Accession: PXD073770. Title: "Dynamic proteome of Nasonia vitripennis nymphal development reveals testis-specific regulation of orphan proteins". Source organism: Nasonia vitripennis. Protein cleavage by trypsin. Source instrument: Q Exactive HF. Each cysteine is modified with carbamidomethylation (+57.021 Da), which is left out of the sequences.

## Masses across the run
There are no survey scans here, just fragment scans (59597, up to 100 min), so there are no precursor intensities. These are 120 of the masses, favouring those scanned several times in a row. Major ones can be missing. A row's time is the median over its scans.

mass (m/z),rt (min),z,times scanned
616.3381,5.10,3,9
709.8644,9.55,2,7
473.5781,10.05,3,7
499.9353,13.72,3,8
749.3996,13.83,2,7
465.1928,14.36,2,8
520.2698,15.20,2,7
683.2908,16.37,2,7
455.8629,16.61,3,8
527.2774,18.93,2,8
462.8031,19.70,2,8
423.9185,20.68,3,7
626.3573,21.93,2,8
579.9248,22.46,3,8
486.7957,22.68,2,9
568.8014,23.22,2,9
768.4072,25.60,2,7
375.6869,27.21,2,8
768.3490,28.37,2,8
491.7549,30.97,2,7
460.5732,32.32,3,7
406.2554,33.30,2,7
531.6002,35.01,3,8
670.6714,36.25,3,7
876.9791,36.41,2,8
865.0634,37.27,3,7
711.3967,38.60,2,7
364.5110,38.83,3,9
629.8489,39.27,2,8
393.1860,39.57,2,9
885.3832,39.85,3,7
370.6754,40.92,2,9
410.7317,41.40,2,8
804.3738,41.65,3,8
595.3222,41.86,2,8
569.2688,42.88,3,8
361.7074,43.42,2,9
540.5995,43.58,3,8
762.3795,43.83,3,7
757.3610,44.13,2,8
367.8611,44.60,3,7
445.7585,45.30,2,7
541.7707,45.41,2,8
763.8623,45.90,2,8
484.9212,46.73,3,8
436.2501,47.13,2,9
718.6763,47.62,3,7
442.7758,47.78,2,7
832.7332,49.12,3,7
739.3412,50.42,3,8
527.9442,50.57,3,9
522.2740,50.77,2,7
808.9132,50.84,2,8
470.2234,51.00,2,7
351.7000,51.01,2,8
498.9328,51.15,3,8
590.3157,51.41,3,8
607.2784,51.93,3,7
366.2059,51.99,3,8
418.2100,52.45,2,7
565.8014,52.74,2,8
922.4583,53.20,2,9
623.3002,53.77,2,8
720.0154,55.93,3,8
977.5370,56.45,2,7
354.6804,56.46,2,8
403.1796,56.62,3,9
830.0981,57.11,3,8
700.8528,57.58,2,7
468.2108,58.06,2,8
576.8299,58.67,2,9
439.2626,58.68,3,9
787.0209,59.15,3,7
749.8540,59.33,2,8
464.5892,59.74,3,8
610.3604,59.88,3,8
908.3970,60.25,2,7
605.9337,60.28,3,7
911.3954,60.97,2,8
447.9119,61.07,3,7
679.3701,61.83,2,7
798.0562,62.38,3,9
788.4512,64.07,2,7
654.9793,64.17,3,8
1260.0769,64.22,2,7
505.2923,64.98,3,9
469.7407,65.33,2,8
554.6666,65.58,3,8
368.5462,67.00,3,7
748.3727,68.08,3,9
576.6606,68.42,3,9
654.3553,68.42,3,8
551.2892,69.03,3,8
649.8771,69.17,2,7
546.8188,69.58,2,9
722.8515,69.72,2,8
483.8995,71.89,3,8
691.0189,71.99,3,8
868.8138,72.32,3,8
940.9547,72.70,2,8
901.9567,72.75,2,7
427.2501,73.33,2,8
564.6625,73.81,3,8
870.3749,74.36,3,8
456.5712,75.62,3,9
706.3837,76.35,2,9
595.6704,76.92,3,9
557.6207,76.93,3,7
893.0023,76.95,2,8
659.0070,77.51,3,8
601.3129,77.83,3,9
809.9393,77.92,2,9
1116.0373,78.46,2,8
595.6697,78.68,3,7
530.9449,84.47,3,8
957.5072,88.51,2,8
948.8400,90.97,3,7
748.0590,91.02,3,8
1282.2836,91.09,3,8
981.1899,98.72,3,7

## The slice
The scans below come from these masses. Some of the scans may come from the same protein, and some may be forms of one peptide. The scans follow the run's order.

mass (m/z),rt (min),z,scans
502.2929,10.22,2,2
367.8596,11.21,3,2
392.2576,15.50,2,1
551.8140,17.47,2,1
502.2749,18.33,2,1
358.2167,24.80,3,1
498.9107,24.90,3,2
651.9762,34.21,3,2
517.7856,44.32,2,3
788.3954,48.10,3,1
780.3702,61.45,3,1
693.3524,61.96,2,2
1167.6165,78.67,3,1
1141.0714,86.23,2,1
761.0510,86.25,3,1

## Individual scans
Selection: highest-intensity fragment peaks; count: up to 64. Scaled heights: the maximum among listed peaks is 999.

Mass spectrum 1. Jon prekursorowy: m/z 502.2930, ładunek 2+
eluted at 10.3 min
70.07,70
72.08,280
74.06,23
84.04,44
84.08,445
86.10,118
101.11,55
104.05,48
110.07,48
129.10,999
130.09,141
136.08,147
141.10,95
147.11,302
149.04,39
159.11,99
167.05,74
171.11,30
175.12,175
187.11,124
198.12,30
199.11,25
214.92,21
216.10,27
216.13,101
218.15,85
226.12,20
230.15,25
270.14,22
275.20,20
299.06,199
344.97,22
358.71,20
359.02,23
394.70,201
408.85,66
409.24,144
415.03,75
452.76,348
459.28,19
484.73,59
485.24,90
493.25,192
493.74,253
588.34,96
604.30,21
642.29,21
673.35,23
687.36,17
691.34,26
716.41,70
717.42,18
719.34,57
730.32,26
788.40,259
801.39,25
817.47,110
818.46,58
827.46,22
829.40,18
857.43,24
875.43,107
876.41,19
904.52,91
What it could be:
1. VSTKEQLAK [99%]
Protein: acetyl-CoA C-acyltransferase (100115579, A0A7M7GBC1)
Peak assignments:
ion	m/z
y1	147.11
y2	218.15
y4	459.28
y4²⁺	230.15
y5	588.34
y6²⁺	358.71
y7	817.47
y7²⁺	409.24
y8	904.52
y8²⁺	452.76
b2	187.11
b6	673.35
y1-H2O	129.10
y1-NH3	130.09
b3-H2O	270.14
a2	159.11
imm. V	72.08
imm. T	74.06
imm. E-H2O	84.04
imm. K-NH3	84.08
imm. L/I	86.10
imm. K	101.11

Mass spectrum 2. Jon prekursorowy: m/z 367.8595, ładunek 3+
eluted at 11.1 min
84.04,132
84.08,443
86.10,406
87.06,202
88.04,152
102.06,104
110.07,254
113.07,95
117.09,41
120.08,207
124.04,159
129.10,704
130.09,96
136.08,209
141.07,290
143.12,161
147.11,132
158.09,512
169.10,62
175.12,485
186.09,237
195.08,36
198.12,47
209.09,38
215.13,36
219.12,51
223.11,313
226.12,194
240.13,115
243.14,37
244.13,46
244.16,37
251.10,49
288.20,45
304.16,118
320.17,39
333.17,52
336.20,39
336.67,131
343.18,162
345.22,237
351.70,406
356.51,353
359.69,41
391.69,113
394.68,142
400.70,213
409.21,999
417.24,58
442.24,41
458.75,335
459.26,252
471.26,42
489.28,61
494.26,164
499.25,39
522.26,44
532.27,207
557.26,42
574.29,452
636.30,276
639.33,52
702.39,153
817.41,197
What it could be:
1. NAVDKDNGIR [99%]
Protein: acetyl-CoA C-acyltransferase (100115579, A0A7M7GBC1)
Peak assignments:
ion	m/z
y1	175.12
y2	288.20
y3	345.22
y4	459.26
y5	574.29
y6	702.39
y6²⁺	351.70
y7	817.41
y7²⁺	409.21
y8²⁺	458.75
y9²⁺	494.26
b2	186.09
y4-NH3	442.24
y6-NH3²⁺	343.18
y7-NH3²⁺	400.70
a1	87.06
a2	158.09
int DK	244.13
imm. K-NH3	84.08
imm. L/I	86.10
imm. D	88.04

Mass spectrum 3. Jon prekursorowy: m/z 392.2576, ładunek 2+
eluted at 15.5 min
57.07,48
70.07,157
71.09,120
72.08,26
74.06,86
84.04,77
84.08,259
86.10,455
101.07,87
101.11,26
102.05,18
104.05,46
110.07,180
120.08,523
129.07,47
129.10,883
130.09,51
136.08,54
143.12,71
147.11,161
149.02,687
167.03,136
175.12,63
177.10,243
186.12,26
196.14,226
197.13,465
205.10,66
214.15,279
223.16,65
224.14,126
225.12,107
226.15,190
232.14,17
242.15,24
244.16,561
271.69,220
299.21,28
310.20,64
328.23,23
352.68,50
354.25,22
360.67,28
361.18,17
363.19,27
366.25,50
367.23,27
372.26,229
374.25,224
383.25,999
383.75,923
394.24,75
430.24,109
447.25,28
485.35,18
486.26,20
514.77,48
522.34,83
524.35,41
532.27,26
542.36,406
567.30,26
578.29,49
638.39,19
What it could be:
1. QLGLKPK [99%]
Protein: acetyl-CoA C-acyltransferase (100115579, A0A7M7GBC1)
Peak assignments:
ion	m/z
y1	147.11
y2	244.16
y3	372.26
y4	485.35
y5	542.36
y5²⁺	271.69
y6²⁺	328.23
b2	242.15
y1-H2O	129.10
y1-NH3	130.09
y2-H2O	226.15
y3-H2O	354.25
b2-H2O	224.14
b2-NH3	225.12
b4-H2O	394.24
b5-H2O	522.34
b6-H2O²⁺	310.20
a1	101.07
a2	214.15
prec-H2O²⁺	383.25
prec-NH3²⁺	383.75
int GLK	299.21
imm. P	70.07
imm. Q-NH3	84.04
imm. K-NH3	84.08
imm. L/I	86.10
imm. K	101.11

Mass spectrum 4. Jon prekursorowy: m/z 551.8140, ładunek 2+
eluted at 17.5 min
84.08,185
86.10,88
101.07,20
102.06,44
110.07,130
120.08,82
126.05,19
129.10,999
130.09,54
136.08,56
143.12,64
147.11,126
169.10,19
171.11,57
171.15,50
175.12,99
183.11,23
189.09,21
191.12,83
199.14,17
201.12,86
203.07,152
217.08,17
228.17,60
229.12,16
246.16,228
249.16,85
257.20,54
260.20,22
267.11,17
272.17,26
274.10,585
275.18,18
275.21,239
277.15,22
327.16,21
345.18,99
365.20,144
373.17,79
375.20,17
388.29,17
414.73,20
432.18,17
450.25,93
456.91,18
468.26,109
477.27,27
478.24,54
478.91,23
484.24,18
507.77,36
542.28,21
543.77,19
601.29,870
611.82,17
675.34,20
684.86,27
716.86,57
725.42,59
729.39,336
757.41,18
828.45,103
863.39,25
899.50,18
What it could be: unknown

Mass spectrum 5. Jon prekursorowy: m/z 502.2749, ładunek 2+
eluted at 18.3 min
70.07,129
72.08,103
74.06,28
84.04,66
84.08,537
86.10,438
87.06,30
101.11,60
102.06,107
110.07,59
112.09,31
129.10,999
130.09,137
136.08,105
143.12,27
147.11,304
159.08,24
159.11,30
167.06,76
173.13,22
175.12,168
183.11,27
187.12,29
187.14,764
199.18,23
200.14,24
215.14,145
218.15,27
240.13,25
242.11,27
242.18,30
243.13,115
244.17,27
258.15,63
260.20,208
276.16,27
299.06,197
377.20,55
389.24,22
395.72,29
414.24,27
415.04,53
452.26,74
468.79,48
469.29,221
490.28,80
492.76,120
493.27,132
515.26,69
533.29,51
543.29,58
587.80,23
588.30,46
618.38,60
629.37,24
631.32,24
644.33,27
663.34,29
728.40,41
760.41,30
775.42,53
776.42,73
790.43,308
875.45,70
What it could be:
1. KDNLGSLEK [99%]
Protein: RRM domain-containing protein (A0A7M7QIR9)
Peak assignments:
ion	m/z
y1	147.11
y2	276.16
y3	389.24
y5	533.29
y7	760.41
y8	875.45
b7	728.40
y1-H2O	129.10
y1-NH3	130.09
y2-H2O	258.15
a1	101.11
prec-H2O²⁺	493.27
imm. E-H2O	84.04
imm. K-NH3	84.08
imm. L/I	86.10
imm. N	87.06
imm. E	102.06

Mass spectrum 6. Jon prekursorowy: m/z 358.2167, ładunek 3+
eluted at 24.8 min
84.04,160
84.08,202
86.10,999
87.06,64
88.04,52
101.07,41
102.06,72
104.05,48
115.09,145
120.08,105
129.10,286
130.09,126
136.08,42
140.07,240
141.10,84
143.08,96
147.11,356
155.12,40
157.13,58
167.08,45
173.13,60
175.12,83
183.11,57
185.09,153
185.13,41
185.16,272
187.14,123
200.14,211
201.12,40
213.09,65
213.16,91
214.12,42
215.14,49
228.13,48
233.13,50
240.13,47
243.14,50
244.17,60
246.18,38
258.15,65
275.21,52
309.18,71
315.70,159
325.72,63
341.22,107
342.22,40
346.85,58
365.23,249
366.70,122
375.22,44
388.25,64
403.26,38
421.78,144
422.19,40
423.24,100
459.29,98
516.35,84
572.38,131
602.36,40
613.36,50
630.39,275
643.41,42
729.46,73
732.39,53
What it could be:
1. ETLVNLQKK [99%]
Protein: acetyl-CoA C-acyltransferase (100115579, A0A7M7GBC1)
Peak assignments:
ion	m/z
y1	147.11
y2	275.21
y3	403.26
y4	516.35
y5	630.39
y5²⁺	315.70
y6	729.46
y6²⁺	365.23
y7²⁺	421.78
y1-H2O	129.10
y1-NH3	130.09
y5-NH3	613.36
b2-H2O	213.09
a1	102.06
imm. E-H2O	84.04
imm. K-NH3	84.08
imm. L/I	86.10
imm. N	87.06
imm. Q	101.07

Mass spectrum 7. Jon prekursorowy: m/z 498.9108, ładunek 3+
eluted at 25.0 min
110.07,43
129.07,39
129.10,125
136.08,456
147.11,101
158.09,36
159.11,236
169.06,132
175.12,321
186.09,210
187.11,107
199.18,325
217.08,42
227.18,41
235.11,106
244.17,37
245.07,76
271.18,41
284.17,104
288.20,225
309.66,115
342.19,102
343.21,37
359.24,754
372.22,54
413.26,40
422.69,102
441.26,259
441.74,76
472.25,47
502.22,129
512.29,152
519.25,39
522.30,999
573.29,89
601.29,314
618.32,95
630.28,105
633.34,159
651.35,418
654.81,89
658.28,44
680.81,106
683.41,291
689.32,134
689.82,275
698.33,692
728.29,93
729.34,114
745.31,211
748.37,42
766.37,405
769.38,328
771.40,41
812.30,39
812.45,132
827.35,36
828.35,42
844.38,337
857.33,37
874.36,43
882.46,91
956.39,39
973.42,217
What it could be:
1. VSREEQDEYALR [99%]
Protein: acetyl-CoA C-acyltransferase (100115579, A0A7M7GBC1)
Peak assignments:
ion	m/z
y1	175.12
y2	288.20
y3	359.24
y4	522.30
y5	651.35
y6	766.37
y10²⁺	654.81
y11²⁺	698.33
b2	187.11
b3	343.21
b4	472.25
b5	601.29
b7	844.38
b7²⁺	422.69
b8	973.42
y1-NH3	158.09
y2-NH3	271.18
y5-H2O	633.34
y6-H2O	748.37
y11-H2O²⁺	689.32
y11-NH3²⁺	689.82
b7-NH3	827.35
b8-NH3	956.39
a2	159.11
a5	573.29
int YA	235.11
int SREE	502.22
imm. Y	136.08

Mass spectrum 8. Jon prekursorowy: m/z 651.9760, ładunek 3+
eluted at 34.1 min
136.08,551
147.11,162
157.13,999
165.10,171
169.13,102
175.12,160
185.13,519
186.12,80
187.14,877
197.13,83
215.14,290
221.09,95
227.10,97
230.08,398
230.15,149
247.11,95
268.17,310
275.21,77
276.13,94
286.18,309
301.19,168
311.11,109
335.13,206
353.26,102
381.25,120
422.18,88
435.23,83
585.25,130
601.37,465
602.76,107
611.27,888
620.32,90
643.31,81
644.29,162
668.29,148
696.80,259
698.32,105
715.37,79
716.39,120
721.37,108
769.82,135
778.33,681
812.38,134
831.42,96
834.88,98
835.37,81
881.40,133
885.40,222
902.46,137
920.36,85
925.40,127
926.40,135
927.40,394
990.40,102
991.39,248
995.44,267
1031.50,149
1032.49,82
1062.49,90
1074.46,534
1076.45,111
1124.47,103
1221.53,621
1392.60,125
What it could be:
1. AITIYGNPENCTNACKK [99%]
Protein: RRM domain-containing protein (A0A7M7QIR9)
Peak assignments:
ion	m/z
y1	147.11
y2	275.21
y5	620.32
y7	881.40
y8	995.44
y9	1124.47
y10	1221.53
y10²⁺	611.27
y11²⁺	668.29
y12	1392.60
y12²⁺	696.80
y13²⁺	778.33
y14²⁺	834.88
y15²⁺	885.40
b2	185.13
b3	286.18
y10-NH3²⁺	602.76
y13-NH3²⁺	769.82
b3-H2O	268.17
b4-H2O	381.25
a2	157.13
int IT-CO	187.14
int IT-H2O	197.13
int IT	215.14
int YG	221.09
int PE	227.10
int YGN	335.13
imm. Y	136.08

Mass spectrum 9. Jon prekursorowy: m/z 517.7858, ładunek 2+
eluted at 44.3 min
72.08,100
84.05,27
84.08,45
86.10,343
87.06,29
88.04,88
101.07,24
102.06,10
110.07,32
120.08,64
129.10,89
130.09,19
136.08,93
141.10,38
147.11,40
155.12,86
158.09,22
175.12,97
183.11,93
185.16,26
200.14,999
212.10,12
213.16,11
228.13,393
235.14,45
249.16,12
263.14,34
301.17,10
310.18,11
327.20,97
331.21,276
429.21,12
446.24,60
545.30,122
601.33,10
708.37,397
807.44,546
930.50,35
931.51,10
What it could be:
1. NIVYVDGVR [99%]
Protein: acetyl-CoA C-acyltransferase (100115579, A0A7M7GBC1)
Peak assignments:
ion	m/z
y1	175.12
y3	331.21
y4	446.24
y5	545.30
y6	708.37
y7	807.44
b2	228.13
b3	327.20
y1-NH3	158.09
y4-NH3	429.21
b3-NH3	310.18
a1	87.06
a2	200.14
int IV-CO	185.16
int IV	213.16
int VY-CO	235.14
int VY	263.14
imm. V	72.08
imm. L/I	86.10
imm. D	88.04
imm. Y	136.08

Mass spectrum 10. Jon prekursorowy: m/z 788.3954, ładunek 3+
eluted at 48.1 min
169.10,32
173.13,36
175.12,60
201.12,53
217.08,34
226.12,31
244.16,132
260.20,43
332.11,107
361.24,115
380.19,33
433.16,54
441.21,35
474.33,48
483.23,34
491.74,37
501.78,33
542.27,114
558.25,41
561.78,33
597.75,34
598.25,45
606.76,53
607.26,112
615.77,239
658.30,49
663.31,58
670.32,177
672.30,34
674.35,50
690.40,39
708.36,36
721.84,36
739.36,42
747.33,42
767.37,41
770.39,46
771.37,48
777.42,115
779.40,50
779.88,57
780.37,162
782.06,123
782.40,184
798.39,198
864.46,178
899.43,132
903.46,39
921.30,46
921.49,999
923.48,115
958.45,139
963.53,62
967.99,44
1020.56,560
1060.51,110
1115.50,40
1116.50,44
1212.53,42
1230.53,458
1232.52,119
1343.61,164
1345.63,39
What it could be:
1. ERQQQQTTDDIVGSSSEITLK [99%]
Protein: RRM domain-containing protein (A0A7M7QIR9)
Peak assignments:
ion	m/z
y2	260.20
y3	361.24
y4	474.33
y6	690.40
y7	777.42
y8	864.46
y9	921.49
y10	1020.56
b4	542.27
b5	670.32
b6	798.39
b7	899.43
b9	1115.50
b9²⁺	558.25
b10	1230.53
b10²⁺	615.77
b11	1343.61
b11²⁺	672.30
b12²⁺	721.84
y9-H2O	903.46
y10-H2O²⁺	501.78
b6-H2O	780.37
b7-H2O²⁺	441.21
b8-H2O²⁺	491.74
b10-H2O	1212.53
b10-H2O²⁺	606.76
b10-NH3²⁺	607.26
b11-H2O²⁺	663.31
prec-H2O³⁺	782.40
int TD	217.08
int TDD	332.11
int TTDD	433.16
b9 13C	1116.50

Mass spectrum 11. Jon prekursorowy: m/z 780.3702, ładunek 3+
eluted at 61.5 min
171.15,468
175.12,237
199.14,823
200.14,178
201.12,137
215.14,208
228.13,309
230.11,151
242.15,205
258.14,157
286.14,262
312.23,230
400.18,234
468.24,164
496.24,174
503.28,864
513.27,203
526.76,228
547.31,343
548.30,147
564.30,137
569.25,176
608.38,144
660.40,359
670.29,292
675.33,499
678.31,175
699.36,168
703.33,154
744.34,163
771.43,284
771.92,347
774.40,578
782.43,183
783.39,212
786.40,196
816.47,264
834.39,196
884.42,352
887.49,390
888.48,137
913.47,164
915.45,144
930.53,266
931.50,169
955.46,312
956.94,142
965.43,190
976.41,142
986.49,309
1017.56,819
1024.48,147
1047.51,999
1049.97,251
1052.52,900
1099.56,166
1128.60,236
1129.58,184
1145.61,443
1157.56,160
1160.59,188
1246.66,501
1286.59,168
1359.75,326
What it could be:
1. SSPKPVSVMEDEPATLTCSFR picked at isotope +1 [99%]
Protein: Uncharacterized protein (100118818, A0A7M7G3J6)
Peak assignments:
ion	m/z
y1	175.12
y4	569.25
y5	670.29
y6	783.39
y7	884.42
y8	955.46
y9	1052.52
y9²⁺	526.76
b8	782.43
b9	913.47
b11	1157.56
b12	1286.59
b18-NH3²⁺	956.94

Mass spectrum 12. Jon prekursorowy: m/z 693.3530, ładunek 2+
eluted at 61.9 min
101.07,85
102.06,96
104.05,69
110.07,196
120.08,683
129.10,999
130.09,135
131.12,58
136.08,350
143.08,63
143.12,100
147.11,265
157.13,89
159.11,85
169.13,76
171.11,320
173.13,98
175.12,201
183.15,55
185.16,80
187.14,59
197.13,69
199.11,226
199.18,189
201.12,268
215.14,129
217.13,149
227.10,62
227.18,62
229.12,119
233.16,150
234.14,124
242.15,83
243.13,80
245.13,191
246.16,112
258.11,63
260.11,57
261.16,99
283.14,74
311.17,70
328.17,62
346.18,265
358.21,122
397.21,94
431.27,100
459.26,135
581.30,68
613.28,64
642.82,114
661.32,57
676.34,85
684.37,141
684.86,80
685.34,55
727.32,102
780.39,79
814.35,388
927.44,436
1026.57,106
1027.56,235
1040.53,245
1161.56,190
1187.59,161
What it could be:
1. TPFLLSNTDYSK [99%]
Protein: acetyl-CoA C-acyltransferase (100115579, A0A7M7GBC1)
Peak assignments:
ion	m/z
y1	147.11
y2	234.14
y3	397.21
y5	613.28
y6	727.32
y7	814.35
y8	927.44
y9	1040.53
y10	1187.59
y11²⁺	642.82
b2	199.11
b3	346.18
b4	459.26
y1-H2O	129.10
y1-NH3	130.09
b3-H2O	328.17
a2	171.11
a4	431.27
int LS-CO	173.13
int LL-CO	199.18
int LS	201.12
int PF-CO	217.13
int LL	227.18
int FL-CO	233.16
int PF	245.13
int FL	261.16
int PFL	358.21
imm. F	120.08
imm. Y	136.08

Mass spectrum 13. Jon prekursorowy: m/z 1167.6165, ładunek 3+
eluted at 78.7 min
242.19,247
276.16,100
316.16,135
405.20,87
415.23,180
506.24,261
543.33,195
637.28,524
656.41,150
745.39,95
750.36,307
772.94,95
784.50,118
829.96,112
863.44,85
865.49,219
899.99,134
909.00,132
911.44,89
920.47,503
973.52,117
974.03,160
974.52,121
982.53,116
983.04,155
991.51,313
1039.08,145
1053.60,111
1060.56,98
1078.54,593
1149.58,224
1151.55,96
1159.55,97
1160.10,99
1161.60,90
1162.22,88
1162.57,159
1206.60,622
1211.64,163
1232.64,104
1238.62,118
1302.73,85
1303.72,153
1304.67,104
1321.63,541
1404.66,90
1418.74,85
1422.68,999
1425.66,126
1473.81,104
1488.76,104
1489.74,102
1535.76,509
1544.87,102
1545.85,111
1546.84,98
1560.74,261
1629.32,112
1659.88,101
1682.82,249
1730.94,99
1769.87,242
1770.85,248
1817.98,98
What it could be:
1. LKPAFVKPYGTVTAANASFLTDGASAGLIMTEEK picked at isotope +2 [99%]
Protein: acetyl-CoA C-acyltransferase (100115579, A0A7M7GBC1)
Peak assignments:
ion	m/z
y2	276.16
y3	405.20
y4	506.24
y5	637.28
y6	750.36
y7	863.44
y8	920.47
y9	991.51
y10	1078.54
y11	1149.58
y12	1206.60
y13	1321.63
y14	1422.68
y15	1535.76
y16	1682.82
y17	1769.87
y32²⁺	1629.32
b2	242.19
b6	656.41
b7	784.50
b15	1544.87
b15²⁺	772.94
b16²⁺	829.96
b17²⁺	865.49
b18²⁺	909.00
b19²⁺	982.53
b20²⁺	1039.08
y14-H2O	1404.66
b18-H2O²⁺	899.99
b19-NH3²⁺	974.03
b30-NH3²⁺	1488.76
int PAF	316.16
int PAFV	415.23
int PAFVK	543.33

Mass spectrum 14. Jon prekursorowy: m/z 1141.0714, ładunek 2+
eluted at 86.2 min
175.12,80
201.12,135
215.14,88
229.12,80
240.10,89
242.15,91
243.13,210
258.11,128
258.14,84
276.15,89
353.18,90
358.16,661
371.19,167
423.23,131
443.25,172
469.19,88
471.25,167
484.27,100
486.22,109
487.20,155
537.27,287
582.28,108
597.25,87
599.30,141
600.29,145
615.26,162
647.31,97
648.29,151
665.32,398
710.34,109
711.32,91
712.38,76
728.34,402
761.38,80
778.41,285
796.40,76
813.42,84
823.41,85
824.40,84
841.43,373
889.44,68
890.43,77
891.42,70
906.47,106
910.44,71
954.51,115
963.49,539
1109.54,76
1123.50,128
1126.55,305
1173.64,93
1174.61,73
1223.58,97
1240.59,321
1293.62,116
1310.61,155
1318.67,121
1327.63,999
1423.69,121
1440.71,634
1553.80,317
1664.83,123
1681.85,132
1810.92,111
What it could be:
1. IEDIEQLLSNYGQIQNFEK [99%]
Protein: RRM domain-containing protein (A0A7M7QIR9)
Peak assignments:
ion	m/z
y2	276.15
y3	423.23
y4	537.27
y5	665.32
y6	778.41
y7	906.47
y8	963.49
y9	1126.55
y10	1240.59
y11	1327.63
y12	1440.71
y13	1553.80
y14	1681.85
b2	243.13
b3	358.16
b4	471.25
b5	600.29
b6	728.34
b7	841.43
b8	954.51
y2-H2O	258.14
y5-H2O	647.31
y5-NH3	648.29
y6-NH3	761.38
y7-NH3	889.44
y11-NH3	1310.61
y12-NH3	1423.69
y14-NH3	1664.83
b5-H2O	582.28
b6-H2O	710.34
b6-NH3	711.32
b7-H2O	823.41
b7-NH3	824.40
a2	215.14
a4	443.25
int LS	201.12
int DI	229.12
int EQ-H2O	240.10
int QL	242.15
int EQ	258.11
int IEQ-H2O	353.18
int IEQ	371.19
int IEQL	484.27
int DIEQ	486.22
int EDIE	487.20
y7-NH3 13C	890.43

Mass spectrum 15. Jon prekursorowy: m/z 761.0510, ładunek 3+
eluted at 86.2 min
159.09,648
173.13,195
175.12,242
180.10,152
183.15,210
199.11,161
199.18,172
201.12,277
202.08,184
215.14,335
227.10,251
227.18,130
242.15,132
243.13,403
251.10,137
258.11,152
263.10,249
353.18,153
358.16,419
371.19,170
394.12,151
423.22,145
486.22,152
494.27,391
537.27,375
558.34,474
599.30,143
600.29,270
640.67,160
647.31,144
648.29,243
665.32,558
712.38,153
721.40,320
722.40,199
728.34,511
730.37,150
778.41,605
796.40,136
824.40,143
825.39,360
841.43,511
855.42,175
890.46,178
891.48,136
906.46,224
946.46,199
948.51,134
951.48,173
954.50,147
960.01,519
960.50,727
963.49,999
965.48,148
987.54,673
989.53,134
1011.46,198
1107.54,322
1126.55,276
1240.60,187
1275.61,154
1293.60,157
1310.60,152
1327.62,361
The same neutral mass as scan 14, at another charge and at about the same time. Shared peaks include scan 14's y4, y5, y6, y7, y8, y9, y10 and y11.
What it could be:
1. IEDIEQLLSNYGQIQNFEK [99%]
Protein: RRM domain-containing protein (A0A7M7QIR9)
Peak assignments:
ion	m/z
y3	423.22
y4	537.27
y5	665.32
y6	778.41
y7	906.46
y8	963.49
y9	1126.55
y10	1240.60
y11	1327.62
b2	243.13
b3	358.16
b5	600.29
b6	728.34
b7	841.43
y5-H2O	647.31
y5-NH3	648.29
y8-NH3	946.46
y11-NH3	1310.60
b7-NH3	824.40
a2	215.14
int LS-CO	173.13
int LL-CO	199.18
int LS	201.12
int SN	202.08
int LL	227.18
int QL	242.15
int EQ	258.11
int IEQ-H2O	353.18
int IEQ	371.19
int DIEQ	486.22

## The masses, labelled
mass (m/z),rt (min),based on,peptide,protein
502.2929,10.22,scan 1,VSTKEQLAK,acetyl-CoA C-acyltransferase (A0A7M7GBC1)
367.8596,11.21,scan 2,NAVDKDNGIR,acetyl-CoA C-acyltransferase (A0A7M7GBC1)
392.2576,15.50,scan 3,QLGLKPK,acetyl-CoA C-acyltransferase (A0A7M7GBC1)
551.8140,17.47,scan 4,not assigned,-
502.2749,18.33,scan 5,KDNLGSLEK,RRM domain-containing protein (A0A7M7QIR9)
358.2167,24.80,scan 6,ETLVNLQKK,acetyl-CoA C-acyltransferase (A0A7M7GBC1)
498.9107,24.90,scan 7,VSREEQDEYALR,acetyl-CoA C-acyltransferase (A0A7M7GBC1)
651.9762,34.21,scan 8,AITIYGNPENCTNACKK,RRM domain-containing protein (A0A7M7QIR9)
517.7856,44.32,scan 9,NIVYVDGVR,acetyl-CoA C-acyltransferase (A0A7M7GBC1)
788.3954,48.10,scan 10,ERQQQQTTDDIVGSSSEITLK,RRM domain-containing protein (A0A7M7QIR9)
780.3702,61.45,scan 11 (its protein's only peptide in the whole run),SSPKPVSVMEDEPATLTCSFR picked at isotope +1,Uncharacterized protein (A0A7M7G3J6) (rests on one peptide)
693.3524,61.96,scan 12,TPFLLSNTDYSK,acetyl-CoA C-acyltransferase (A0A7M7GBC1)
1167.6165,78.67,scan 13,LKPAFVKPYGTVTAANASFLTDGASAGLIMTEEK picked at isotope +2,acetyl-CoA C-acyltransferase (A0A7M7GBC1)
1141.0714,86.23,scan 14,IEDIEQLLSNYGQIQNFEK,RRM domain-containing protein (A0A7M7QIR9)
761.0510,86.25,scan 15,IEDIEQLLSNYGQIQNFEK,RRM domain-containing protein (A0A7M7QIR9)

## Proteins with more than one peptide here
- Scans 1, 2, 3, 6, 7, 9, 12 and 13: 8 peptides of acetyl-CoA C-acyltransferase (100115579, A0A7M7GBC1). These scans cover residues 46-66, 75-83, 229-240, 267-319 and 322-328 of its 471 residues.
- Scans 5, 8, 10, 14 and 15: 4 peptides of RRM domain-containing protein (A0A7M7QIR9). These scans cover residues 117-135, 245-270 and 330-350 of its 722 residues.